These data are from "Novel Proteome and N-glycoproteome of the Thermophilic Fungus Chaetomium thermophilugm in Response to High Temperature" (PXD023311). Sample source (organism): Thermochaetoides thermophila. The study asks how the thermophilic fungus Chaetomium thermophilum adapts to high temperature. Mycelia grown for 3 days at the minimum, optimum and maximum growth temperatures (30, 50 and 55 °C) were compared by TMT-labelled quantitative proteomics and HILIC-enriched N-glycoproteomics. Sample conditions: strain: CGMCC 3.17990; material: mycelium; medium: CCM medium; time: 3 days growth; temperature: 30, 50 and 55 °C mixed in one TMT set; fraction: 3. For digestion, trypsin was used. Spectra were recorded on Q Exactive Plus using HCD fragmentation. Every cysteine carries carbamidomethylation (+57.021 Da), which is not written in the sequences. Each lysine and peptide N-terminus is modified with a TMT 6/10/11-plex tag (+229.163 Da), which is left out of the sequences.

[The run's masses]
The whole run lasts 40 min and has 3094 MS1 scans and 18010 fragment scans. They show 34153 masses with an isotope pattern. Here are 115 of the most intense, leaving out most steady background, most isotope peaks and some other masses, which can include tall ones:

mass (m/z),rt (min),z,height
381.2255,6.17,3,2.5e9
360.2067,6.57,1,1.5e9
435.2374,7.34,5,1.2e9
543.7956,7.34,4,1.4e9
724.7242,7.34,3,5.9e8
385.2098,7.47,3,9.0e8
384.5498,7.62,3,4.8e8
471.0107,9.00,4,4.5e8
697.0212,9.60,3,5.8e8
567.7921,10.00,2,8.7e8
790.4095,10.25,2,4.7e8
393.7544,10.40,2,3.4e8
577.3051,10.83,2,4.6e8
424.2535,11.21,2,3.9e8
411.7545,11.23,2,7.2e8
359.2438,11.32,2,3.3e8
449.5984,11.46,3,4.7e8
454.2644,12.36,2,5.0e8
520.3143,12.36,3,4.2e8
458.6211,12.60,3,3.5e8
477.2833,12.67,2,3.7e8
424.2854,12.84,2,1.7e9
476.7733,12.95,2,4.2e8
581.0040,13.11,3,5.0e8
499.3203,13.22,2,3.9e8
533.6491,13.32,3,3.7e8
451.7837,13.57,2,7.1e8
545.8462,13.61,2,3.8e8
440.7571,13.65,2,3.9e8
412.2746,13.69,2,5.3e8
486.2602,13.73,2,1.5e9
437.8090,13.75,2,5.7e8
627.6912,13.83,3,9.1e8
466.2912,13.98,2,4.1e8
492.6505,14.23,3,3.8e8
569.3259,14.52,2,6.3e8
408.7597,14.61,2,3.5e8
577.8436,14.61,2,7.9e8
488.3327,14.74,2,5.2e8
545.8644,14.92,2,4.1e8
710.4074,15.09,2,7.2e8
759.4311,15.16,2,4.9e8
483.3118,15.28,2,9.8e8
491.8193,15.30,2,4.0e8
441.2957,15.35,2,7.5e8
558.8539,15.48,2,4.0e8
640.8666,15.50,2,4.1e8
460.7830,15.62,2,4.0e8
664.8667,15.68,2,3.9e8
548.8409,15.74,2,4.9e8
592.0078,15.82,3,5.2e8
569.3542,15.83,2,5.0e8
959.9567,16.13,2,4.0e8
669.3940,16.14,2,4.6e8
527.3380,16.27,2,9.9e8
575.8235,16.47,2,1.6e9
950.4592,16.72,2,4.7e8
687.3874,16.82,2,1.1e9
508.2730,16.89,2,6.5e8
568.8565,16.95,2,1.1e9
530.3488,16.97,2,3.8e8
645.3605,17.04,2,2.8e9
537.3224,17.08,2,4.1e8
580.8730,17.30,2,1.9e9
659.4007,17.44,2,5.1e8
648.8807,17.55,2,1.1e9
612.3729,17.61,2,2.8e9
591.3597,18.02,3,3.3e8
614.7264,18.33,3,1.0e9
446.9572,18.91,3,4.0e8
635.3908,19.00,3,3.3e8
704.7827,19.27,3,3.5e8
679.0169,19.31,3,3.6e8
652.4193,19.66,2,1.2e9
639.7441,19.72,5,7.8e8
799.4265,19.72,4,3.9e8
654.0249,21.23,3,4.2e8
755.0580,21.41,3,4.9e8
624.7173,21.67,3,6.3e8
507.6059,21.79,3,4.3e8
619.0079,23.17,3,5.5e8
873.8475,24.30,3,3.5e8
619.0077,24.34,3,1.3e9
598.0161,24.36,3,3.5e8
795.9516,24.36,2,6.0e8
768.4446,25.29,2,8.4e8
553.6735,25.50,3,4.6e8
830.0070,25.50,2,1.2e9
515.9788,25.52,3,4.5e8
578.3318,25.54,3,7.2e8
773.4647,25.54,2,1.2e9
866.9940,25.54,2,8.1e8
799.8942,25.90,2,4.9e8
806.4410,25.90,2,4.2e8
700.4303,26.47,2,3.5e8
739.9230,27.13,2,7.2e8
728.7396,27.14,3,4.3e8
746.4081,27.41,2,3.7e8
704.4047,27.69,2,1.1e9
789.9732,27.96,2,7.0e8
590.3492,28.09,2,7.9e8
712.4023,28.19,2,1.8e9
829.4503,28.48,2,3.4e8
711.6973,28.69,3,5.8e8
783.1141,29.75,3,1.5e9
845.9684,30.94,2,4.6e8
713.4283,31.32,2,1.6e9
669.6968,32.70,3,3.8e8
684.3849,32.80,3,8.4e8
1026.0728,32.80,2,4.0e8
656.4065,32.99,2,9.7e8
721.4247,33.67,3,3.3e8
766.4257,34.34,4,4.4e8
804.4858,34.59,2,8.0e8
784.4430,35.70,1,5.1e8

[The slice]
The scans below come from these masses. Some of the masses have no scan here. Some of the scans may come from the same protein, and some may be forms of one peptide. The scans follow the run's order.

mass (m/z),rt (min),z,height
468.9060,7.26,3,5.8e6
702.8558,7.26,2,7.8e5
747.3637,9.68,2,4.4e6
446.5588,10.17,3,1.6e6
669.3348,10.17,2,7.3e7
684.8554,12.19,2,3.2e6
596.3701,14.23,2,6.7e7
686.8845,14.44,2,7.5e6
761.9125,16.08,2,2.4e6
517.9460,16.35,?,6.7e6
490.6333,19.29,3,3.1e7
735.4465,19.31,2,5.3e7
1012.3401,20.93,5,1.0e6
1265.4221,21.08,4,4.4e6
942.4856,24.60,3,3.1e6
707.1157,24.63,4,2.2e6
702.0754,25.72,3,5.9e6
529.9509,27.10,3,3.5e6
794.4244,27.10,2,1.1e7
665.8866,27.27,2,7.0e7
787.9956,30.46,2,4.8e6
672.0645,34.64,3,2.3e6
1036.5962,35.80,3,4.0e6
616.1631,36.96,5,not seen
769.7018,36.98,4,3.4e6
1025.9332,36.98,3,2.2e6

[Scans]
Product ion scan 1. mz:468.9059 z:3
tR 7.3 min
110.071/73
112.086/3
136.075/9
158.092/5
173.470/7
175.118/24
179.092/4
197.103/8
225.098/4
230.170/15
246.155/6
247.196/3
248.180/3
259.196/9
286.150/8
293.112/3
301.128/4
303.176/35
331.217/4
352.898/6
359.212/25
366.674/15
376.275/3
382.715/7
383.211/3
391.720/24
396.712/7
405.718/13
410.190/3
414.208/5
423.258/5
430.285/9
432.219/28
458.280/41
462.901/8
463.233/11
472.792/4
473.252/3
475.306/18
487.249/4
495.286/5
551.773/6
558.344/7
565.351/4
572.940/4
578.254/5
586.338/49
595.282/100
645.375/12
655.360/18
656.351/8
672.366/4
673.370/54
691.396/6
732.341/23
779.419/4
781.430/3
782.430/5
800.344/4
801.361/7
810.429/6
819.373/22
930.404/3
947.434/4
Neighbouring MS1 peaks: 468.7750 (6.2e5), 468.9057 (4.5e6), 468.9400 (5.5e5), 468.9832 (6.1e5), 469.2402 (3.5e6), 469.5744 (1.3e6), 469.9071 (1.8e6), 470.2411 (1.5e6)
Suggested sequence: EVQSHYEQR (prob. 0.99)
Protein: Putative phosphatidylinositol 4,5-bisphosphate protein (CTHT_0048290, G0SAZ0, Chaetomium thermophilum)
Labelled peaks:
y1 +R	175.12
y2 +Q	303.18
y3 +E	432.22
y4 +Y	595.28
y5 +H	732.34
y5^2	366.67
y6 +S	819.37
y6^2	410.19
y7 +Q	947.43
b1 +E	359.21
b2 +V	458.28
b3 +Q	586.34
b4 +S	673.37
b5 +H	810.43
b5^2	405.72
b6^2 +Y	487.25
b7^2 +E	551.77
y1-NH3	158.09
y2-NH3	286.15
y3-H2O	414.21
y4-NH3	578.25
y6-H2O	801.36
y7-NH3	930.40
b4-H2O	655.36
b5-H2O^2	396.71
a1	331.22
a2	430.29
a3	558.34
a4	645.38
a5	782.43
p-H2O^3	462.90
p-NH3^3	463.23
SH-CO internal	197.10
SH internal	225.10
YE internal	293.11
HY internal	301.13
immonium H	110.07
immonium R-NH3	112.09
immonium Y	136.08
whole tag	230.17

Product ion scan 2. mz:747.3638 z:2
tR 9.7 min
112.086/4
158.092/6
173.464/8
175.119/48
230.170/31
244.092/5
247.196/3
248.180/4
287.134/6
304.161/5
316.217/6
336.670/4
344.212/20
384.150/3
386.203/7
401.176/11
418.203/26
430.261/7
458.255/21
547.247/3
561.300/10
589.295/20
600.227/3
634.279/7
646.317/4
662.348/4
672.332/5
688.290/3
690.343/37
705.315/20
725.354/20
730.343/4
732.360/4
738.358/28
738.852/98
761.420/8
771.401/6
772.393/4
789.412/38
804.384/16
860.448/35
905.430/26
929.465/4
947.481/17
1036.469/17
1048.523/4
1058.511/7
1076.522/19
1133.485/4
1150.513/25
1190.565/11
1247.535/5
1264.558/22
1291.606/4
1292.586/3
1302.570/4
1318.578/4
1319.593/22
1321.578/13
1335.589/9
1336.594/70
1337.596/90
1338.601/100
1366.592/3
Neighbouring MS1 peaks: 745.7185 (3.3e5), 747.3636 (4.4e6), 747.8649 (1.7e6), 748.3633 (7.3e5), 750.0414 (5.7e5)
Suggested sequence: NNMTVASENER (prob. 0.99)
Protein: Calponin-homology (CH) domain-containing protein (CTHT_0005040, G0RY14, Chaetomium thermophilum)
Labelled peaks:
y1 +R	175.12
y2 +E	304.16
y3 +N	418.20
y4 +E	547.25
y5 +S	634.28
y6 +A	705.32
y7 +V	804.38
y8 +T	905.43
y9 +M	1036.47
y10 +N	1150.51
b1 +N	344.21
b2 +N	458.26
b3 +M	589.30
b4 +T	690.34
b5 +V	789.41
b6 +A	860.45
b7 +S	947.48
b8 +E	1076.52
b9 +N	1190.57
y1-NH3	158.09
y2-NH3	287.13
y3-NH3	401.18
y6-NH3	688.29
y10-NH3	1133.49
b4-H2O	672.33
b5-H2O	771.40
b7-H2O	929.47
b8-H2O	1058.51
b10-NH3	1302.57
a1	316.22
a2	430.26
a3	561.30
a4	662.35
a5	761.42
a8	1048.52
p-H2O^2	738.36
p-NH3^2	738.85
EN internal	244.09
immonium R-NH3	112.09
whole tag	230.17

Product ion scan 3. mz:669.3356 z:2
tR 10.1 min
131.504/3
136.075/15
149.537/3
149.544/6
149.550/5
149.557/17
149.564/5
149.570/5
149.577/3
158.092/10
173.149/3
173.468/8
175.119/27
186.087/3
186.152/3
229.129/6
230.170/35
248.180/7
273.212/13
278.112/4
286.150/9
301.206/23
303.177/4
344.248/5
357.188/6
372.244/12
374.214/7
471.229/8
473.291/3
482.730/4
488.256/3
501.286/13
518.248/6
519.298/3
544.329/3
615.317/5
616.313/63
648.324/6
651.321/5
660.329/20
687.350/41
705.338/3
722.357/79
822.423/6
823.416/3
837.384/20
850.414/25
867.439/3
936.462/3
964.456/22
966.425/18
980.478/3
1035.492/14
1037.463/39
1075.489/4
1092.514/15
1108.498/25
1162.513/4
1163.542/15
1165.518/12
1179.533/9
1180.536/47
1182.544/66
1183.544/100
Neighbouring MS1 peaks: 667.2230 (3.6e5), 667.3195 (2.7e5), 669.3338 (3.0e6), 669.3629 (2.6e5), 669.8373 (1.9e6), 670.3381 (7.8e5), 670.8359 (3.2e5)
Suggested sequence: AAEDAYNAGAR (prob. 0.99)
Protein: Pantoate--beta-alanine ligase (CTHT_0031170, G0S4J3, Chaetomium thermophilum)
Labelled peaks:
y1 +R	175.12
y3 +GA	303.18
y4 +A	374.21
y5 +N	488.26
y6 +Y	651.32
y7 +A	722.36
y8 +D	837.38
y9 +E	966.43
y10 +A	1037.46
b1 +A	301.21
b2 +A	372.24
b3 +E	501.29
b4 +D	616.31
b5 +A	687.35
b6 +Y	850.41
b7 +N	964.46
b8 +A	1035.49
b9 +G	1092.51
b10 +A	1163.54
y1-NH3	158.09
y2-NH3	229.13
y3-NH3	286.15
y4-NH3	357.19
y5-NH3	471.23
b9-NH3	1075.49
a1	273.21
a2	344.25
a3	473.29
a6	822.42
a7	936.46
p-H2O^2	660.33
NA internal	186.09
YN internal	278.11
immonium Y	136.08
whole tag	230.17

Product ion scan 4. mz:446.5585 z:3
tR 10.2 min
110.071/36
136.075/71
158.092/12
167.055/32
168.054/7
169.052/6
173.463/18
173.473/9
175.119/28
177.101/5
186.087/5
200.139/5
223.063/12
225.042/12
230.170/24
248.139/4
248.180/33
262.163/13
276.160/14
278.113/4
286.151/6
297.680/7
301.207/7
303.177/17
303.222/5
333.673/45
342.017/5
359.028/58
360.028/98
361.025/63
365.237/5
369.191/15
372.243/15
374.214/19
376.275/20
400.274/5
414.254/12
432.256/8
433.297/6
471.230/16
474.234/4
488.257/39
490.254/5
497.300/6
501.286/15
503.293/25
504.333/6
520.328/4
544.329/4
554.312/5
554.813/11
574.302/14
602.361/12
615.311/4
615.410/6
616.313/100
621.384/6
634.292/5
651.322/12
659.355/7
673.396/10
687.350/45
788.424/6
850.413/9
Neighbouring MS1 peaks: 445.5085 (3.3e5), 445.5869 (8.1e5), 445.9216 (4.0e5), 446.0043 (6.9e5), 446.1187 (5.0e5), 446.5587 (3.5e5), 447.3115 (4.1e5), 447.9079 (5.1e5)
The same neutral mass as scan 3, at another charge and at about the same time. Recurring here: that scan's b4, b5, b6, y1, y3, y4, y5 and y6.
Suggested sequence: AAEDAYNAGAR (prob. 0.99)
Protein: Pantoate--beta-alanine ligase (CTHT_0031170, G0S4J3, Chaetomium thermophilum)
Labelled peaks:
y1 +R	175.12
y3 +GA	303.18
y4 +A	374.21
y5 +N	488.26
y6 +Y	651.32
b1 +A	301.21
b2 +A	372.24
b3 +E	501.29
b4 +D	616.31
b5 +A	687.35
b6 +Y	850.41
y1-NH3	158.09
y3-NH3	286.15
y5-NH3	471.23
y6-NH3	634.29
a5	659.36
immonium Y	136.08
whole tag	230.17

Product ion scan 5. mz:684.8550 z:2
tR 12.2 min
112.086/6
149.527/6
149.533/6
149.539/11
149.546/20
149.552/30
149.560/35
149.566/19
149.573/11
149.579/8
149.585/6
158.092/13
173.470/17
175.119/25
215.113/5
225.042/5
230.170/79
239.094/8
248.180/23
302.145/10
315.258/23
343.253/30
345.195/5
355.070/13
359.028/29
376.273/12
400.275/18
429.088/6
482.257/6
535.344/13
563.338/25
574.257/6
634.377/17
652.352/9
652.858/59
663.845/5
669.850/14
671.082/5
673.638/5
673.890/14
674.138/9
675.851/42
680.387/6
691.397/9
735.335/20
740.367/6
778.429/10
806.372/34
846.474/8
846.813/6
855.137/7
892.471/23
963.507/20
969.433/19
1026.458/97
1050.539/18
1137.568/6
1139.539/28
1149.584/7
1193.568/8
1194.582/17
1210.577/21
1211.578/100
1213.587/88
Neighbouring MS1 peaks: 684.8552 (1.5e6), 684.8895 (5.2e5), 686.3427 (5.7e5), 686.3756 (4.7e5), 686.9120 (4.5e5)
Suggested sequence: LGYAGSNASSGR (prob. 0.99)
Protein: TOG domain-containing protein (CTHT_0020330, G0S3A7, Chaetomium thermophilum)
Labelled peaks:
y1 +R	175.12
y8	735.34
y9 +A	806.37
y10 +Y	969.43
y11 +G	1026.46
b1 +L	343.25
b2 +G	400.28
b3 +Y	563.34
b4 +A	634.38
b5 +G	691.40
b6 +S	778.43
b7 +N	892.47
b8 +A	963.51
b9 +S	1050.54
b10 +S	1137.57
b11 +G	1194.58
y1-NH3	158.09
y2-NH3	215.11
y3-NH3	302.15
y6-NH3	574.26
a1	315.26
a3	535.34
p-H2O^2	675.85
immonium R-NH3	112.09
whole tag	230.17

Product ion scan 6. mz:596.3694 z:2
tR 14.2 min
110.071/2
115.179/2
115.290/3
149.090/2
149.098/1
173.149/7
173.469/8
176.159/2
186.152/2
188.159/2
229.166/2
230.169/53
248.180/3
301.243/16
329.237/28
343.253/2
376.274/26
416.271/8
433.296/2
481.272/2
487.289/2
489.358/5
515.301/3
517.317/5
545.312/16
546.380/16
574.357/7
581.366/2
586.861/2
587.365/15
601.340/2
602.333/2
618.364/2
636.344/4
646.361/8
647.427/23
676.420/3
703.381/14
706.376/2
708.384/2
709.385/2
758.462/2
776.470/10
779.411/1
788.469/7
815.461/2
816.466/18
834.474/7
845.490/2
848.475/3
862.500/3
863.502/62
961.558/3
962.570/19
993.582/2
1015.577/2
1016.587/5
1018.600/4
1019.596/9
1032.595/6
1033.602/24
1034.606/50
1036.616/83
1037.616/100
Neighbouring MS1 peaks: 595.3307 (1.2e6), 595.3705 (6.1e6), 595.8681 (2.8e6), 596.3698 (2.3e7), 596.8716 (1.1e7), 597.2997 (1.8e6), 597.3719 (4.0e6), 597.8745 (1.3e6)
Suggested sequence: VSETGIK (prob. 0.99)
Protein: Uncharacterized protein (CTHT_0071830, G0SFR4, Chaetomium thermophilum)
Labelled peaks:
y1 +K	376.27
y2 +I	489.36
y3 +G	546.38
y4 +T	647.43
y5 +E	776.47
y6 +S	863.50
b1 +V	329.24
b2 +S	416.27
b3 +E	545.31
b4 +T	646.36
b5 +G	703.38
b6 +I	816.47
y5-H2O	758.46
y6-H2O	845.49
a1	301.24
a3	517.32
a4	618.36
a6	788.47
p-H2O^2	587.37
whole tag	230.17

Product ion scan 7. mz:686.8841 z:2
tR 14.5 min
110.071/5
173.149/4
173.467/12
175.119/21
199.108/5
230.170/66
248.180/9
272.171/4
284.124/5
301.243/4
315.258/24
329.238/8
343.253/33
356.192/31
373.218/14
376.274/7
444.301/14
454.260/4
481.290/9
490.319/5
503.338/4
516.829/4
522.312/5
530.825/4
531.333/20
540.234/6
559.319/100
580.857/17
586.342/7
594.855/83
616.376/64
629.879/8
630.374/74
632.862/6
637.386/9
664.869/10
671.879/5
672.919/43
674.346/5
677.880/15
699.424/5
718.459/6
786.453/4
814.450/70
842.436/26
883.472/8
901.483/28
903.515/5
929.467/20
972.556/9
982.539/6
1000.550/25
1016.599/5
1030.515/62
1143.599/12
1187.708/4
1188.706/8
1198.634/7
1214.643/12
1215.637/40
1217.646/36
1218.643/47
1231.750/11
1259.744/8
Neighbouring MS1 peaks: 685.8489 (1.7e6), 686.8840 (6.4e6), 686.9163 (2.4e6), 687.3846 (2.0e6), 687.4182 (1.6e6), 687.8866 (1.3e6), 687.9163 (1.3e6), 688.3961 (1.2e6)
Suggested sequence: ITSPADSVPTR (prob. 0.99)
Protein: Polyadenylation factor subunit 2 (CTHT_0069460, G0SHB8, Chaetomium thermophilum)
Labelled peaks:
y1 +R	175.12
y3 +PT	373.22
y5 +SV	559.32
y6 +D	674.35
y8 +PA	842.44
y9 +S	929.47
y10 +T	1030.52
b1 +I	343.25
b2 +T	444.30
b3 +S	531.33
b5 +PA	699.42
b6 +D	814.45
b7 +S	901.48
b8 +V	1000.55
y3-NH3	356.19
b7-H2O	883.47
b8-H2O	982.54
a1	315.26
a3	503.34
a6	786.45
a8	972.56
p-H2O^2	677.88
PT internal	199.11
PAD internal	284.12
whole tag	230.17

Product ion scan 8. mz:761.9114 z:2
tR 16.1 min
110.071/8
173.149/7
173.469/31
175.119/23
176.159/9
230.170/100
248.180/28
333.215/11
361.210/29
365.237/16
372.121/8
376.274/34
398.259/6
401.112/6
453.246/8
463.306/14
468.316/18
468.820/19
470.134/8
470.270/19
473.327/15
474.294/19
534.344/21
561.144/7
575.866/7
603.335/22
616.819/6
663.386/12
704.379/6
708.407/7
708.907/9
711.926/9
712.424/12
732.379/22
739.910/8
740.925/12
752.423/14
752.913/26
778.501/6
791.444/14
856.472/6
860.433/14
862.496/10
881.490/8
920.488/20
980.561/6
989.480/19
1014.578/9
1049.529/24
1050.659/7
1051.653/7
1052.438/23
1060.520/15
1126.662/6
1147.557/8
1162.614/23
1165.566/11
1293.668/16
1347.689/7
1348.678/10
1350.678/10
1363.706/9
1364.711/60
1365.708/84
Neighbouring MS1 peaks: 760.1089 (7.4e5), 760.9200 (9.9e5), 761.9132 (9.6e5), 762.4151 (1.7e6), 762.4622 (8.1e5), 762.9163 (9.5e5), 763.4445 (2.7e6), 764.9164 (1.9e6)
Suggested sequence: MLEEQEASK (prob. 0.99)
Protein: Deoxyhypusine synthase (CTHT_0015690, G0S220, Chaetomium thermophilum)
Labelled peaks:
y1 +K	376.27
y2 +S	463.31
y3 +A	534.34
y4 +E	663.39
y5 +Q	791.44
y6 +E	920.49
y7 +E	1049.53
y8 +L	1162.61
b1 +M	361.21
b2 +L	474.29
b3 +E	603.34
b4 +E	732.38
b5 +Q	860.43
b6 +E	989.48
b7 +A	1060.52
b8 +S	1147.56
a1	333.22
a4	704.38
p-H2O^2	752.91
whole tag	230.17

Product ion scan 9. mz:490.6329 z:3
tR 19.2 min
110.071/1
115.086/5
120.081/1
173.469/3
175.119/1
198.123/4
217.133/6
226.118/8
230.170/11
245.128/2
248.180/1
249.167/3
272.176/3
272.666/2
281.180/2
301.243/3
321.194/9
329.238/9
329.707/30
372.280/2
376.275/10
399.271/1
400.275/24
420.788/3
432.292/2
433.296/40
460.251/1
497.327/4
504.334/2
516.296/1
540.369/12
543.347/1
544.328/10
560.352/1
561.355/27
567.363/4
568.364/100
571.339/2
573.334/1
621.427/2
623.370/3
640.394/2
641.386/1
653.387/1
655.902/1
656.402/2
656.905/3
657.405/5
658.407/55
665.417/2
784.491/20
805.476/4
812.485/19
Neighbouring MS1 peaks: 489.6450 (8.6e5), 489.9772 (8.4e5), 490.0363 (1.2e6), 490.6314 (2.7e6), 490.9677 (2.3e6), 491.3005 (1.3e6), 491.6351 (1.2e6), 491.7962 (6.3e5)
Suggested sequence: VAPAPFPQGK (prob. 0.99)
Protein: 60S ribosomal protein L8 (CTHT_0042550, G0SAJ9, Chaetomium thermophilum)
Labelled peaks:
y1 +K	376.28
y2 +G	433.30
y3 +Q	561.36
y3^2	281.18
y4 +P	658.41
y4^2	329.71
y5 +F	805.48
b1 +V	329.24
b2 +A	400.28
b3 +P	497.33
b4 +A	568.36
b5 +P	665.42
b6 +F	812.49
y3-H2O	543.35
y3-NH3	544.33
y3-NH3^2	272.67
y4-H2O	640.39
y4-NH3	641.39
y4-NH3^2	321.19
a1	301.24
a2	372.28
a4	540.37
a6	784.49
PQ-CO internal	198.12
PF-CO internal	217.13
PQ internal	226.12
PF internal	245.13
immonium F	120.08
whole tag	230.17

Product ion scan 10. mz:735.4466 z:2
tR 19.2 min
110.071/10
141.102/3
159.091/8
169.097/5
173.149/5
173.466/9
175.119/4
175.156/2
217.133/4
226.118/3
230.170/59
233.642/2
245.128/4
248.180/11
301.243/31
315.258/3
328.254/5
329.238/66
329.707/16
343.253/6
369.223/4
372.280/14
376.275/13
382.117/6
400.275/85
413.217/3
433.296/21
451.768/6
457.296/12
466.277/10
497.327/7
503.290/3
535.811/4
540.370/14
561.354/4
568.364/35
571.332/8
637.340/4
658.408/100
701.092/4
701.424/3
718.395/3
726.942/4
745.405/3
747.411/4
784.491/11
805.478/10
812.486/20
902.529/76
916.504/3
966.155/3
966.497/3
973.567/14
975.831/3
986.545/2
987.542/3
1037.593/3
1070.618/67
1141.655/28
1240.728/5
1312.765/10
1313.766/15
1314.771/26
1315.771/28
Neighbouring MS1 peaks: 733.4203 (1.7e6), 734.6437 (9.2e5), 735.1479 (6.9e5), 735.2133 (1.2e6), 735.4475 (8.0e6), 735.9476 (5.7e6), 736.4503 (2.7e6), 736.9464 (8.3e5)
Same neutral mass as scan 9, in a different charge state and at about the same time. The peaks in common include scan 9's b3, b4, b6, y1, y2, y3, y4 and y5.
Suggested sequence: VAPAPFPQGK (prob. 0.99)
Protein: 60S ribosomal protein L8 (CTHT_0042550, G0SAJ9, Chaetomium thermophilum)
Labelled peaks:
y1 +K	376.28
y2 +G	433.30
y3 +Q	561.35
y4 +P	658.41
y5 +F	805.48
y6 +P	902.53
y6^2	451.77
y7 +A	973.57
y8 +P	1070.62
y8^2	535.81
y9 +A	1141.66
y9^2	571.33
b1 +V	329.24
b2 +A	400.28
b3 +P	497.33
b4 +A	568.36
b6 +PF	812.49
b8 +PQ	1037.59
a1	301.24
a2	372.28
a4	540.37
a6	784.49
AP-CO internal	141.10
AP internal	169.10
PF-CO internal	217.13
PQ internal	226.12
PF internal	245.13
PAPF internal	413.22
whole tag	230.17

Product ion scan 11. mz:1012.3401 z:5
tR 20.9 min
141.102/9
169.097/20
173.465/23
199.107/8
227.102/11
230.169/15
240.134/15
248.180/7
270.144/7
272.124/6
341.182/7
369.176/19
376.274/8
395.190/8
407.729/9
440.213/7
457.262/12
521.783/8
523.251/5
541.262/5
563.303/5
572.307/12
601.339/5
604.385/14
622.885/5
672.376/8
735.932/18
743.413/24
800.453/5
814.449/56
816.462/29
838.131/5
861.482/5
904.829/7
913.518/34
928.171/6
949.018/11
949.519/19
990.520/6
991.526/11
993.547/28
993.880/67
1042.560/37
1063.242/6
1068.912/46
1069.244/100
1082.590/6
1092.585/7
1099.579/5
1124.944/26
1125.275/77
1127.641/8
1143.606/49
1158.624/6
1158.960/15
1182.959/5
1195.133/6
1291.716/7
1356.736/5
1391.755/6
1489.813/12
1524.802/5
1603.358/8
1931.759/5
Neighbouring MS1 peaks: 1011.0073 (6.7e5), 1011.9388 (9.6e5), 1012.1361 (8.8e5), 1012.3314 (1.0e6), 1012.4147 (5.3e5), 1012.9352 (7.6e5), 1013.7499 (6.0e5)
Suggested sequence: LEEAAAVETPAAEATPAPEPVAEAQEKPAEEPEAKPDVEK picked at isotope +2 (prob. 0.99)
Protein: Uncharacterized protein (CTHT_0025970, G0S697, Chaetomium thermophilum)
Labelled peaks:
y1 +K	376.27
y3 +VE	604.39
y5 +PD	816.46
y7^2 +AK	622.89
y9^2 +PE	735.93
y10^2 +E	800.45
y13^2 +PAE	949.02
y14^2 +K	1127.64
y17^2 +AQE	1291.72
y17^3	861.48
y19^2 +AE	1391.76
y19^3	928.17
y21^2 +PV	1489.81
y21^3	993.55
y23^3 +PE	1068.91
y24^3 +A	1092.59
y25^3 +P	1124.94
y26^3 +T	1158.62
b3 +LEE	601.34
b4 +A	672.38
b5 +A	743.41
b6 +A	814.45
b7 +V	913.52
b8 +E	1042.56
b9 +T	1143.61
PA-CO internal	141.10
PA internal	169.10
TP internal	199.11
PE internal	227.10
PAA internal	240.13
TPA internal	270.14
EAA internal	272.12
TPAA internal	341.18
PAAE internal	369.18
PAPE internal	395.19
PAAEA internal	440.21
PAAEAT internal	541.26
whole tag	230.17
y13^2 isotope	949.52
y21^3 isotope	993.88
y23^3 isotope	1069.24
y25^3 isotope	1125.28
y26^3 isotope	1158.96

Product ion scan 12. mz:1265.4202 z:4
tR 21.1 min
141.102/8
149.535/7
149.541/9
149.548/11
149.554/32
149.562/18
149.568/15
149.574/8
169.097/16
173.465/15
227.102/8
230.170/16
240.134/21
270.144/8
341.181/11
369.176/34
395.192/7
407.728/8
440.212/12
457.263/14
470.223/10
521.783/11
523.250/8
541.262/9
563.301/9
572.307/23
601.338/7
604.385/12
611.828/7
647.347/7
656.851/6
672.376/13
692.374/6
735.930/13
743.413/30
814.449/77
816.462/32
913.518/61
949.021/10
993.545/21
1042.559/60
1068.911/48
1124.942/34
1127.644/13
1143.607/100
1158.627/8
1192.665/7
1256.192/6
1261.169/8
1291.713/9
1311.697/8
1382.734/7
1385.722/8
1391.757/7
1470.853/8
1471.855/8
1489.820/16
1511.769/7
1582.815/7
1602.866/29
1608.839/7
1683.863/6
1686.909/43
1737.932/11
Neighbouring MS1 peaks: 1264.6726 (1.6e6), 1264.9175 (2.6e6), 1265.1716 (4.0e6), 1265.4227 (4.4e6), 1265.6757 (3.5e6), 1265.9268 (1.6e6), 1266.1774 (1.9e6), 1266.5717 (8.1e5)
Suggested sequence: LEEAAAVETPAAEATPAPEPVAEAQEKPAEEPEAKPDVEK picked at isotope +3 (prob. 0.99)
Protein: Uncharacterized protein (CTHT_0025970, G0S697, Chaetomium thermophilum)
Labelled peaks:
y3 +VEK	604.39
y5 +PD	816.46
y9	1470.85
y9^2	735.93
y13^2	949.02
y14^2 +K	1127.64
y16^2 +QE	1256.19
y17^2 +A	1291.71
y19^2 +AE	1391.76
y21^2 +PV	1489.82
y21^3	993.55
y23^2 +PE	1602.87
y23^3	1068.91
y25^2 +PA	1686.91
y25^3	1124.94
y26^3 +T	1158.63
b3 +LEE	601.34
b4 +A	672.38
b5 +A	743.41
b6 +A	814.45
b7 +V	913.52
b8 +E	1042.56
b9 +T	1143.61
b11 +PA	1311.70
b12 +A	1382.73
b13 +E	1511.77
b14 +A	1582.82
b15 +T	1683.86
PA-CO internal	141.10
PA internal	169.10
PE internal	227.10
PAA internal	240.13
TPA internal	270.14
TPAA internal	341.18
PAAE internal	369.18
PAPE internal	395.19
PAAEA internal	440.21
PAAEAT internal	541.26
whole tag	230.17
y9 isotope	1471.86

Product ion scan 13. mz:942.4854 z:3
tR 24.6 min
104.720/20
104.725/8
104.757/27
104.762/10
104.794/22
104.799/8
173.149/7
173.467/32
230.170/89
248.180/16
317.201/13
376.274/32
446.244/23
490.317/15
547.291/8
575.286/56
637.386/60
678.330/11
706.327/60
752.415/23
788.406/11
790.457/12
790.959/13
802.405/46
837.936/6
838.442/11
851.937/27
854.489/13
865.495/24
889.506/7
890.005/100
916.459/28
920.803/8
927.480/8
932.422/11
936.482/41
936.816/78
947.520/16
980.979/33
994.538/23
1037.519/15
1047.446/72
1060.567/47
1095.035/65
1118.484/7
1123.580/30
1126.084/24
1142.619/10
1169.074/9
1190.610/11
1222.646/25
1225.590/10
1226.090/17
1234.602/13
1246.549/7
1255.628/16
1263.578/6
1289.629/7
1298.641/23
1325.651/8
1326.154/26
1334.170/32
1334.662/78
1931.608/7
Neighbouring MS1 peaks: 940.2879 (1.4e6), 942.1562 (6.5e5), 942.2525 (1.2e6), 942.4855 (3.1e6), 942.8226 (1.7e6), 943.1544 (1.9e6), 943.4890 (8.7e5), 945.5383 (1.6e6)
Suggested sequence: SEEMPEDAQKVEELDFNK (prob. 0.99)
Protein: Deoxyhypusine synthase (CTHT_0015690, G0S220, Chaetomium thermophilum)
Labelled peaks:
y1 +K	376.27
y2 +N	490.32
y3 +F	637.39
y4 +D	752.42
y5 +L	865.50
y6 +E	994.54
y7 +E	1123.58
y8 +V	1222.65
y9^2 +K	790.46
y10^2 +Q	854.49
y11^2 +A	890.01
y12^2 +D	947.52
y14^2 +PE	1060.57
y15^2 +M	1126.08
y16^2 +E	1190.61
b1 +S	317.20
b2 +E	446.24
b3 +E	575.29
b4 +M	706.33
b6 +PE	932.42
b7 +D	1047.45
b8 +A	1118.48
b9 +Q	1246.55
b10^2 +K	802.41
b11^2 +V	851.94
b12^2 +E	916.46
b13^2 +E	980.98
b14^2 +L	1037.52
b15^2 +D	1095.04
b17^2 +FN	1225.59
a3	547.29
a4	678.33
p-H2O^3	936.48
p-NH3^3	936.82
whole tag	230.17
y9^2 isotope	790.96
b17^2 isotope	1226.09

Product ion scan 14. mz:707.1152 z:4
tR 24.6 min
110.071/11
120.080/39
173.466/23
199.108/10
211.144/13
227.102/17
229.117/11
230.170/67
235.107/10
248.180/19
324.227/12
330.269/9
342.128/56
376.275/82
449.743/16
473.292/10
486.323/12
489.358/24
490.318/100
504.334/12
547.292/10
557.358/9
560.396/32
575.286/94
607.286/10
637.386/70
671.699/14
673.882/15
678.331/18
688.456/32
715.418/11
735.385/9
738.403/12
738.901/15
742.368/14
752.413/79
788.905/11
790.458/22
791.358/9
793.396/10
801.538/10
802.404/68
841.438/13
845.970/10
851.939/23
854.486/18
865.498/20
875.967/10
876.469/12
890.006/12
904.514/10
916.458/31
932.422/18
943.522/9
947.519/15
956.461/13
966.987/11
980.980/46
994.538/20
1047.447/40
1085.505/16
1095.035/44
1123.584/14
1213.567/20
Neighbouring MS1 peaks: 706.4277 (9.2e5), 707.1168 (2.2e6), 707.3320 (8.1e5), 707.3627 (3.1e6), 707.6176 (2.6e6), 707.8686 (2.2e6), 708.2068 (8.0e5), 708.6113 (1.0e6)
The same neutral mass as scan 13, in a different charge state and at about the same time. The peaks in common include scan 13's y4, y5, y6, y7, y9^2, y10^2, y11^2 and y12^2.
Suggested sequence: SEEMPEDAQKVEELDFNK (prob. 0.99)
Protein: Deoxyhypusine synthase (CTHT_0015690, G0S220, Chaetomium thermophilum)
Labelled peaks:
y1 +K	376.28
y2 +N	490.32
y3 +F	637.39
y4 +D	752.41
y5 +L	865.50
y6 +E	994.54
y7 +E	1123.58
y9^2 +KV	790.46
y10^2 +Q	854.49
y11^2 +A	890.01
y12^2 +D	947.52
b3 +SEE	575.29
b6 +MPE	932.42
b7 +D	1047.45
b10^2 +AQK	802.40
b11^2 +V	851.94
b12^2 +E	916.46
b13^2 +E	980.98
b15^2 +LD	1095.04
y2-NH3	473.29
y4-NH3	735.39
y10-NH3^2	845.97
b10-H2O^2	793.40
a3	547.29
PE-CO internal	199.11
PE internal	227.10
VE internal	229.12
PED internal	342.13
QK internal	486.32
AQK internal	557.36
KVEE internal	715.42
immonium F	120.08
whole tag	230.17

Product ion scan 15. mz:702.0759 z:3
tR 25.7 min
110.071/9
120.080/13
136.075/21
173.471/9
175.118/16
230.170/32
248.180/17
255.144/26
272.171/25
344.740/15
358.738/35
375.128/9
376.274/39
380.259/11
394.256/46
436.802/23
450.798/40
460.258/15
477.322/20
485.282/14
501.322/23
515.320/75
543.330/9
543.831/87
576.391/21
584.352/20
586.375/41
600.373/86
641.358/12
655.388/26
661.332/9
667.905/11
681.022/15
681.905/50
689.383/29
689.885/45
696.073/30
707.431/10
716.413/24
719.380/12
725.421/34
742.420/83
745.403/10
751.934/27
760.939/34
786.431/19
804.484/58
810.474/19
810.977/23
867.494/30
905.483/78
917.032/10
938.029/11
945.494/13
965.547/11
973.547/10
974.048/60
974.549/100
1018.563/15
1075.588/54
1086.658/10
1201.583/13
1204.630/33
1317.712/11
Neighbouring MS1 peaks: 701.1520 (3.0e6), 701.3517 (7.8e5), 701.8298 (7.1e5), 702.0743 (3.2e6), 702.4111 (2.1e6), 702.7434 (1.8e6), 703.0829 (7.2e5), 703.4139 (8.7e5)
Suggested sequence: KEALEGLYSAVNVPR (prob. 0.99)
Protein: TOG domain-containing protein (CTHT_0020330, G0S3A7, Chaetomium thermophilum)
Labelled peaks:
y1 +R	175.12
y2 +P	272.17
y4 +NV	485.28
y5 +V	584.35
y6 +A	655.39
y7 +S	742.42
y8 +Y	905.48
y9 +L	1018.56
y10 +G	1075.59
y11 +E	1204.63
y12 +L	1317.71
b2^2 +KE	358.74
b3^2 +A	394.26
b4^2 +L	450.80
b5^2 +E	515.32
b6 +G	1086.66
b6^2	543.83
b7^2 +L	600.37
b8^2 +Y	681.91
b9^2 +S	725.42
b10^2 +A	760.94
b11^2 +V	810.47
b12^2 +N	867.49
b13^2 +V	917.03
b14^2 +P	965.55
y2-NH3	255.14
b9-H2O^2	716.41
b10-H2O^2	751.93
p-H2O^3	696.07
immonium Y	136.08
whole tag	230.17
b11^2 isotope	810.98

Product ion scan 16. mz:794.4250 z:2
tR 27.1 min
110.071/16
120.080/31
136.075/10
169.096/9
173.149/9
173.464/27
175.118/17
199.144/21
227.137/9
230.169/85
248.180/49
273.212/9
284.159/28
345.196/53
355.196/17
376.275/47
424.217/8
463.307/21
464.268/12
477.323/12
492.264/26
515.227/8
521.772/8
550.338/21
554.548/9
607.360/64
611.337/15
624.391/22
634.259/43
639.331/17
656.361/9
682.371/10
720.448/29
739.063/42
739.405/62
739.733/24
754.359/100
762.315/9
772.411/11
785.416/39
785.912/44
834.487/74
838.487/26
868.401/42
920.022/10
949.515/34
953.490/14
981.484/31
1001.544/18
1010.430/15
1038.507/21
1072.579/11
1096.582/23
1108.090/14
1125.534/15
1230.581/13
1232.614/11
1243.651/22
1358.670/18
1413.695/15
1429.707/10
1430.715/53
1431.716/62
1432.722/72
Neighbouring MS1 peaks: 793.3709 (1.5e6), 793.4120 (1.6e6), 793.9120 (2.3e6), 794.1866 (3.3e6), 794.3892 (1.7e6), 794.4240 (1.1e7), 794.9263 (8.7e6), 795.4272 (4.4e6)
Suggested sequence: DFFDNLGSSK (prob. 0.99)
Protein: TOG domain-containing protein (CTHT_0020330, G0S3A7, Chaetomium thermophilum)
Labelled peaks:
y1 +K	376.28
y2 +S	463.31
y3 +S	550.34
y4 +G	607.36
y5 +L	720.45
y6 +N	834.49
y7 +D	949.52
y8 +F	1096.58
y9 +F	1243.65
b1 +D	345.20
b2 +F	492.26
b3 +F	639.33
b4 +D	754.36
b5 +N	868.40
b6 +L	981.48
b7 +G	1038.51
b8 +S	1125.53
a2	464.27
a3	611.34
a6	953.49
p-H2O^2	785.42
p-NH3^2	785.91
immonium F	120.08
whole tag	230.17

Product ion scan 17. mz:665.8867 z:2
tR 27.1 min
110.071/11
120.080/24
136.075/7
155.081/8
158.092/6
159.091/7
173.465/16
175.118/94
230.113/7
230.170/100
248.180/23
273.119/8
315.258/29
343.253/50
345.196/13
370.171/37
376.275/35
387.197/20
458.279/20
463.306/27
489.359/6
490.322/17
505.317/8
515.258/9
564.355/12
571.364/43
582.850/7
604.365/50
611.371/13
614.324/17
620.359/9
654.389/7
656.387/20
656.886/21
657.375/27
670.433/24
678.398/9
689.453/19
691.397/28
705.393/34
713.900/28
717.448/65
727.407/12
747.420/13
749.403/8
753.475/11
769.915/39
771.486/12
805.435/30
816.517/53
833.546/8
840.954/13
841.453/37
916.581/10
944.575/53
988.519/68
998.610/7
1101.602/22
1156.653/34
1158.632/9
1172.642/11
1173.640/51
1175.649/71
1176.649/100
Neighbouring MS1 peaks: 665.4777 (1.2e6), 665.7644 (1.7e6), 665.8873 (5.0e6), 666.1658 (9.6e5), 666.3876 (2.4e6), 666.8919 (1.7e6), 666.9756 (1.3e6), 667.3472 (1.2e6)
Suggested sequence: LFNIVQPDR (prob. 0.99)
Protein: Pantoate--beta-alanine ligase (CTHT_0031170, G0S4J3, Chaetomium thermophilum)
Labelled peaks:
y1 +R	175.12
y3 +PD	387.20
y4 +Q	515.26
y5 +V	614.32
y6 +I	727.41
y7 +N	841.45
y8 +F	988.52
b1 +L	343.25
b2 +F	490.32
b3 +N	604.37
b4 +I	717.45
b5 +V	816.52
b6 +Q	944.58
b8 +PD	1156.65
y1-NH3	158.09
y2-NH3	273.12
y3-NH3	370.17
a1	315.26
a4	689.45
a6	916.58
p-H2O^2	656.89
p-NH3^2	657.38
immonium F	120.08
whole tag	230.17

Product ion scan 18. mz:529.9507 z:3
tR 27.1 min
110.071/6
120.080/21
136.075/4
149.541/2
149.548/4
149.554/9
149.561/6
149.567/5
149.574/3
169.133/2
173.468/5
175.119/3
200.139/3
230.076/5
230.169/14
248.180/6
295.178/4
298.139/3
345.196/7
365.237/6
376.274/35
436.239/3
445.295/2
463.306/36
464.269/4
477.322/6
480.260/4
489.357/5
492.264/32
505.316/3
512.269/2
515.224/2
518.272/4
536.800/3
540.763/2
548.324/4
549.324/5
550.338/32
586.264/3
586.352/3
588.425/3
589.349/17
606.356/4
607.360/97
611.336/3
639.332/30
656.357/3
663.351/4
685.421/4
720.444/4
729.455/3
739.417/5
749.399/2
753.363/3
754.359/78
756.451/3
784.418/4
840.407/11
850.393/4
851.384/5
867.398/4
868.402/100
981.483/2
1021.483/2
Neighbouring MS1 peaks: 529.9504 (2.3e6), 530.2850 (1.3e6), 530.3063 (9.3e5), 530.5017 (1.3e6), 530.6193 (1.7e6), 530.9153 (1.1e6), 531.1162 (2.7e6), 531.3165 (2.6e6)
Same neutral mass as scan 16, in a different charge state and at about the same time. Recurring here: that scan's b4, b5, b6, y1, y2, y3, y4 and y5.
Suggested sequence: DFFDNLGSSK (prob. 0.99)
Protein: TOG domain-containing protein (CTHT_0020330, G0S3A7, Chaetomium thermophilum)
Labelled peaks:
y1 +K	376.27
y2 +S	463.31
y3 +S	550.34
y4 +G	607.36
y5 +L	720.44
b1 +D	345.20
b2 +F	492.26
b3 +F	639.33
b4 +D	754.36
b5 +N	868.40
b6 +L	981.48
y2-H2O	445.30
y4-H2O	589.35
y4-H2O^2	295.18
b5-H2O	850.39
b7-NH3	1021.48
a2	464.27
a3	611.34
a5	840.41
DN internal	230.08
immonium F	120.08
whole tag	230.17

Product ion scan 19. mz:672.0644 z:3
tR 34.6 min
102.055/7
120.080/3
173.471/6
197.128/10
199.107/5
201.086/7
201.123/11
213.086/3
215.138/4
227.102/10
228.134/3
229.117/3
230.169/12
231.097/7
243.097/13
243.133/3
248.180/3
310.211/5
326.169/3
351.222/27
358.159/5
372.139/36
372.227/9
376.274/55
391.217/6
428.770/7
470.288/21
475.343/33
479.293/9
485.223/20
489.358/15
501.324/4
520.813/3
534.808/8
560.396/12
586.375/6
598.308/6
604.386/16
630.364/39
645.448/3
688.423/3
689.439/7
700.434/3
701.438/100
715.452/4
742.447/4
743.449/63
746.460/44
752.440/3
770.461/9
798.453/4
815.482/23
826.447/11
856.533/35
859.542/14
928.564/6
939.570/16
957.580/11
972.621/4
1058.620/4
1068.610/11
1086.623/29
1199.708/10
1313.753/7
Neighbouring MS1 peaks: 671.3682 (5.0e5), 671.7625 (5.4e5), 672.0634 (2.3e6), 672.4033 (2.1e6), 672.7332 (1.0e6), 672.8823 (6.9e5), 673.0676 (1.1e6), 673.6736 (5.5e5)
Suggested sequence: GLTELLTELNPEVK (prob. 0.99)
Protein: NEDD8-activating enzyme E1 regulatory subunit (CTHT_0033830, G0S5W2, Chaetomium thermophilum)
Labelled peaks:
y1 +K	376.27
y2 +V	475.34
y3 +E	604.39
y4 +P	701.44
y4^2	351.22
y5 +N	815.48
y6 +L	928.56
b3 +GLT	501.32
b4 +E	630.36
b5 +L	743.45
b6 +L	856.53
b7 +T	957.58
b8 +E	1086.62
b9 +L	1199.71
b10 +N	1313.75
y3-H2O	586.38
y5-NH3	798.45
b7-H2O	939.57
b8-H2O	1068.61
a5	715.45
a8	1058.62
LT-H2O internal	197.13
PE-CO internal	199.11
EV-CO internal	201.12
TE-H2O internal	213.09
LT internal	215.14
PE internal	227.10
LN internal	228.13
EV internal	229.12
TE internal	231.10
EL internal	243.13
PEV internal	326.17
immonium E	102.06
whole tag	230.17

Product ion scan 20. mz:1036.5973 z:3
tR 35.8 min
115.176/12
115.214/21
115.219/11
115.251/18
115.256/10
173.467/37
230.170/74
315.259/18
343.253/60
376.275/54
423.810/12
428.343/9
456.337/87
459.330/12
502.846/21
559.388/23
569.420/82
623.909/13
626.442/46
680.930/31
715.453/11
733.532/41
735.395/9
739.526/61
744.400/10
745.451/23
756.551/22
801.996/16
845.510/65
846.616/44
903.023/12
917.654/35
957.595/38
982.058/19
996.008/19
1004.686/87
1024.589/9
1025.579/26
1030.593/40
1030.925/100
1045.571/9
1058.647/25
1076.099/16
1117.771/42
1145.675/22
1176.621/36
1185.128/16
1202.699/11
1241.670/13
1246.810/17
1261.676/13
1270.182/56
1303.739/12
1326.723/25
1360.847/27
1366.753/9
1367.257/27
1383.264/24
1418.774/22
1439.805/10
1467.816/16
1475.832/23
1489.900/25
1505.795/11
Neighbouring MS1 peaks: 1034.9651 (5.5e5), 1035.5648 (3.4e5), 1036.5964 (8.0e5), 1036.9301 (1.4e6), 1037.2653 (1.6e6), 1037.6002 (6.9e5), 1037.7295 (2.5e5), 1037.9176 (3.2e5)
Suggested sequence: LLLGIW[+31.9898]TSGTDSIENELSALKK (prob. 0.90)
Protein: Uncharacterized protein (CTHT_0071830, G0SFR4, Chaetomium thermophilum)
Labelled peaks:
y1 +K	376.28
y2 +K	733.53
y3 +L	846.62
y3^2	423.81
y4 +A	917.65
y4^2	459.33
y5 +S	1004.69
y5^2	502.85
y6 +L	1117.77
y6^2	559.39
y7 +E	1246.81
y7^2	623.91
y8 +N	1360.85
y8^2	680.93
y9 +E	1489.90
y9^2	745.45
y10^2 +I	802.00
y11^2 +S	845.51
y12^2 +D	903.02
y14^2 +GT	982.06
y15^2 +S	1025.58
y16^2 +T	1076.10
y17^2 +W[+31.9898]	1185.13
y18^2 +I	1241.67
y19^2 +G	1270.18
y20^2 +L	1326.72
y21^2 +L	1383.26
b1 +L	343.25
b2 +L	456.34
b3 +L	569.42
b4 +G	626.44
b5 +I	739.53
b6 +W[+31.9898]	957.60
b7 +T	1058.65
b8 +S	1145.68
b9 +G	1202.70
b10 +T	1303.74
b11 +D	1418.77
b12 +S	1505.80
b21^2	1366.75
y17-NH3^2	1176.62
y19-NH3^2	1261.68
a1	315.26
a2	428.34
p-H2O^3	1030.59
p-NH3^3	1030.93
whole tag	230.17
b21^2 isotope	1367.26

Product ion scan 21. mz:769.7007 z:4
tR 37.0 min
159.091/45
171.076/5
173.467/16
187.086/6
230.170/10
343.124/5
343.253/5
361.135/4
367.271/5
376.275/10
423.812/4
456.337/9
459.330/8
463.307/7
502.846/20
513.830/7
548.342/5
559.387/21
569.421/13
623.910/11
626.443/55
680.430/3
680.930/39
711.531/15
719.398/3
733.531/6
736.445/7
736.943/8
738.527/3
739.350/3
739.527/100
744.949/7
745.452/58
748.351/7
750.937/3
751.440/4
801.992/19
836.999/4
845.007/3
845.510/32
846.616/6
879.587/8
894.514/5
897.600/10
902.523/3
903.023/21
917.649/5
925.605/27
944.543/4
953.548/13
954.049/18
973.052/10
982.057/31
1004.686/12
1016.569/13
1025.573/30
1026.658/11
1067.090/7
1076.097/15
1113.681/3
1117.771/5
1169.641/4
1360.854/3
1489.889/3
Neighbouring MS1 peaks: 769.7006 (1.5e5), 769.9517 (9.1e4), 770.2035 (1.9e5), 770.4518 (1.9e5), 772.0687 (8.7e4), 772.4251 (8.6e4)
Relative to scan 20, this peptide measures about 32.00 Da lighter. Shared peaks include scan 20's y9, y9^2, y10^2, y11^2, y12^2, y14^2, y15^2 and y16^2. Shifted by that mass: scan 20's b6 to 925.61, b7 to 1026.66, b8 to 1113.68.
Suggested sequence: LLLGIWTSGTDSIENELSALKK (prob. 0.99)
Protein: Uncharacterized protein (CTHT_0071830, G0SFR4, Chaetomium thermophilum)
Labelled peaks:
y1 +K	376.28
y2 +K	733.53
y2^2	367.27
y3 +L	846.62
y3^2	423.81
y4 +A	917.65
y4^2	459.33
y5 +S	1004.69
y5^2	502.85
y6 +L	1117.77
y6^2	559.39
y7^2 +E	623.91
y8 +N	1360.85
y8^2	680.93
y9 +E	1489.89
y9^2	745.45
y10^2 +I	801.99
y11^2 +S	845.51
y12^2 +D	903.02
y13^2 +T	953.55
y14^2 +G	982.06
y15^2 +S	1025.57
y16^2 +T	1076.10
b1 +L	343.25
b2 +L	456.34
b3 +L	569.42
b4 +G	626.44
b5 +I	739.53
b6 +W	925.61
b7 +T	1026.66
b8 +S	1113.68
y9-H2O^2	736.45
y9-NH3^2	736.94
y11-NH3^2	837.00
y12-NH3^2	894.51
y13-H2O^2	944.54
y14-H2O^2	973.05
y15-H2O^2	1016.57
y16-H2O^2	1067.09
a5	711.53
SGTD internal	361.14
immonium W	159.09
whole tag	230.17
y13^2 isotope	954.05

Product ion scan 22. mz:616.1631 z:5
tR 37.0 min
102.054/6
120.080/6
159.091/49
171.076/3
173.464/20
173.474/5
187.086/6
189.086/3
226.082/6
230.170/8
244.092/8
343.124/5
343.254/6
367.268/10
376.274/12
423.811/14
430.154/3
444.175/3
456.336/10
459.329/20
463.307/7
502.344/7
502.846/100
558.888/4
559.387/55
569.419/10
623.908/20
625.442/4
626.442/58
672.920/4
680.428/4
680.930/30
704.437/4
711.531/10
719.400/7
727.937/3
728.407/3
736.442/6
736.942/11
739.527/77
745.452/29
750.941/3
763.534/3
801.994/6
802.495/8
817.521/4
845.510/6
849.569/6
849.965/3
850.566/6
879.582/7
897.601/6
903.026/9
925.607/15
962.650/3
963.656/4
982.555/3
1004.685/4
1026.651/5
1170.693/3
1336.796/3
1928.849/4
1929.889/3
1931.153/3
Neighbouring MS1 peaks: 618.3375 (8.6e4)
Suggested sequence: LLLGIWTSGTDSIENELSALKK picked at isotope +1 (prob. 0.99)
Protein: Uncharacterized protein (CTHT_0071830, G0SFR4, Chaetomium thermophilum)
Labelled peaks:
y1 +K	376.27
y2^2 +K	367.27
y3^2 +L	423.81
y4^2 +A	459.33
y5 +S	1004.69
y5^2	502.85
y6^2 +L	559.39
y7^2 +E	623.91
y8^2 +N	680.93
y9^2 +E	745.45
y10^2 +I	801.99
y11^2 +S	845.51
y12^2 +D	903.03
b1 +L	343.25
b2 +L	456.34
b3 +L	569.42
b4 +G	626.44
b5 +I	739.53
b6 +W	925.61
b7 +T	1026.65
y9-H2O^2	736.44
y9-NH3^2	736.94
a5	711.53
TS-H2O internal	171.08
TS internal	189.09
EN-H2O internal	226.08
EN internal	244.09
immonium E	102.05
immonium W	159.09
whole tag	230.17
y10^2 isotope	802.50

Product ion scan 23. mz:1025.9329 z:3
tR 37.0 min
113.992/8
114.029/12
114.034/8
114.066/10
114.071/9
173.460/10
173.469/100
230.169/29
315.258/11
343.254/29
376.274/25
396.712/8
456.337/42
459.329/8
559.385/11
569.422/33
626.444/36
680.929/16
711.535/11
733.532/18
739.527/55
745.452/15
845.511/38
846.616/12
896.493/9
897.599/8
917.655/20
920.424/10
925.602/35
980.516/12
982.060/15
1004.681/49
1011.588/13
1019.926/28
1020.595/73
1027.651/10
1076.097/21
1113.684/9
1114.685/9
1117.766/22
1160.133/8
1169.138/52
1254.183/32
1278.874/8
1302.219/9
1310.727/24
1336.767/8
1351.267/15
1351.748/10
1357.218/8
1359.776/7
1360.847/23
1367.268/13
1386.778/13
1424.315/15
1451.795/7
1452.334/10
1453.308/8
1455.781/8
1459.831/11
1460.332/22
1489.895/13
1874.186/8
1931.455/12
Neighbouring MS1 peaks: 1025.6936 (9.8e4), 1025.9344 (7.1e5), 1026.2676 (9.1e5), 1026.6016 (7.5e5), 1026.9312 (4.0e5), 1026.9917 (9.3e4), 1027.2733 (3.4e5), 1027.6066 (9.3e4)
The same neutral mass as scan 21, at another charge and at about the same time. Recurring here: that scan's y6^2, y8, y8^2, y9, y9^2, y11^2, y14^2 and y16^2.
Suggested sequence: LLLGIWTSGTDSIENELSALKK (prob. 0.99)
Protein: Uncharacterized protein (CTHT_0071830, G0SFR4, Chaetomium thermophilum)
Labelled peaks:
y1 +K	376.27
y2 +K	733.53
y3 +L	846.62
y4 +A	917.66
y4^2	459.33
y5 +S	1004.68
y6 +L	1117.77
y6^2	559.39
y8 +NE	1360.85
y8^2	680.93
y9 +E	1489.90
y9^2	745.45
y11^2 +SI	845.51
y14^2 +GTD	982.06
y16^2 +TS	1076.10
y17^2 +W	1169.14
y19^2 +GI	1254.18
y20^2 +L	1310.73
y21^2 +L	1367.27
b1 +L	343.25
b2 +L	456.34
b3 +L	569.42
b4 +G	626.44
b5 +I	739.53
b6 +W	925.60
b8 +TS	1113.68
b11 +GTD	1386.78
y17-H2O^2	1160.13
y20-NH3^2	1302.22
a1	315.26
a5	711.54
p-H2O^3	1019.93
whole tag	230.17
b8 isotope	1114.69

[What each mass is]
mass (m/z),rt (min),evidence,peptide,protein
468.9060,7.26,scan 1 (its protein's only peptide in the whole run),EVQSHYEQR,"Putative phosphatidylinositol 4,5-bisphosphate protein (G0SAZ0) (rests on one peptide)"
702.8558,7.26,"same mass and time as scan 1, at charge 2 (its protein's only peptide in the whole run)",EVQSHYEQR,"Putative phosphatidylinositol 4,5-bisphosphate protein (G0SAZ0) (rests on one peptide)"
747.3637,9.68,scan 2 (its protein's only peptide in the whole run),NNMTVASENER,Calponin-homology (CH) domain-containing protein (G0RY14) (rests on one peptide)
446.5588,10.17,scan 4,AAEDAYNAGAR,Pantoate--beta-alanine ligase (G0S4J3)
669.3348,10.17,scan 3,AAEDAYNAGAR,Pantoate--beta-alanine ligase (G0S4J3)
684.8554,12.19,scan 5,LGYAGSNASSGR,TOG domain-containing protein (G0S3A7)
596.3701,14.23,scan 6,VSETGIK,Uncharacterized protein (G0SFR4)
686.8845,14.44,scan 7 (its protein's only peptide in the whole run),ITSPADSVPTR,Polyadenylation factor subunit 2 (G0SHB8) (rests on one peptide)
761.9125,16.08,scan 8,MLEEQEASK,Deoxyhypusine synthase (G0S220)
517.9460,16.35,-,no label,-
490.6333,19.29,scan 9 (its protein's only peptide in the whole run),VAPAPFPQGK,60S ribosomal protein L8 (G0SAJ9) (rests on one peptide)
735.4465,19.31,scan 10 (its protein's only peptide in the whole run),VAPAPFPQGK,60S ribosomal protein L8 (G0SAJ9) (rests on one peptide)
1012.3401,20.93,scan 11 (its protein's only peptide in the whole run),LEEAAAVETPAAEATPAPEPVAEAQEKPAEEPEAKPDVEK picked at isotope +2,Uncharacterized protein (G0S697) (rests on one peptide)
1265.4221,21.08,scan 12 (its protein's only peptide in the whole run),LEEAAAVETPAAEATPAPEPVAEAQEKPAEEPEAKPDVEK picked at isotope +3,Uncharacterized protein (G0S697) (rests on one peptide)
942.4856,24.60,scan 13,SEEMPEDAQKVEELDFNK,Deoxyhypusine synthase (G0S220)
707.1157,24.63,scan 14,SEEMPEDAQKVEELDFNK,Deoxyhypusine synthase (G0S220)
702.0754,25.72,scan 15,KEALEGLYSAVNVPR,TOG domain-containing protein (G0S3A7)
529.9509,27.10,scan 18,DFFDNLGSSK,TOG domain-containing protein (G0S3A7)
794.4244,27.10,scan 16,DFFDNLGSSK,TOG domain-containing protein (G0S3A7)
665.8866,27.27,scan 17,LFNIVQPDR,Pantoate--beta-alanine ligase (G0S4J3)
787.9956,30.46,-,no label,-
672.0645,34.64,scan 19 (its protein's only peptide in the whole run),GLTELLTELNPEVK,NEDD8-activating enzyme E1 regulatory subunit (G0S5W2) (rests on one peptide)
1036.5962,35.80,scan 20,LLLGIW[+31.9898]TSGTDSIENELSALKK,Uncharacterized protein (G0SFR4)
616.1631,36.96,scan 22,LLLGIWTSGTDSIENELSALKK picked at isotope +1,Uncharacterized protein (G0SFR4)
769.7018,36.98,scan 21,LLLGIWTSGTDSIENELSALKK,Uncharacterized protein (G0SFR4)
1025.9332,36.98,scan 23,LLLGIWTSGTDSIENELSALKK,Uncharacterized protein (G0SFR4)

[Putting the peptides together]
- Scans 3, 4 and 17: 2 peptides of Pantoate--beta-alanine ligase (CTHT_0031170, G0S4J3, Chaetomium thermophilum). These scans cover residues 177-185 and 250-260 of its 356 residues.
- Scans 5, 15, 16 and 18: 3 peptides of TOG domain-containing protein (CTHT_0020330, G0S3A7, Chaetomium thermophilum). These scans cover residues 290-299, 304-318 and 822-833 of its 929 residues.
- Scans 6, 20, 21, 22 and 23: 2 peptides of Uncharacterized protein (CTHT_0071830, G0SFR4, Chaetomium thermophilum). These scans cover residues 89-110 and 136-142 of its 394 residues.
- Scans 8, 13 and 14: 2 peptides of Deoxyhypusine synthase (CTHT_0015690, G0S220, Chaetomium thermophilum). These scans cover residues 16-33 and 173-181 of its 356 residues.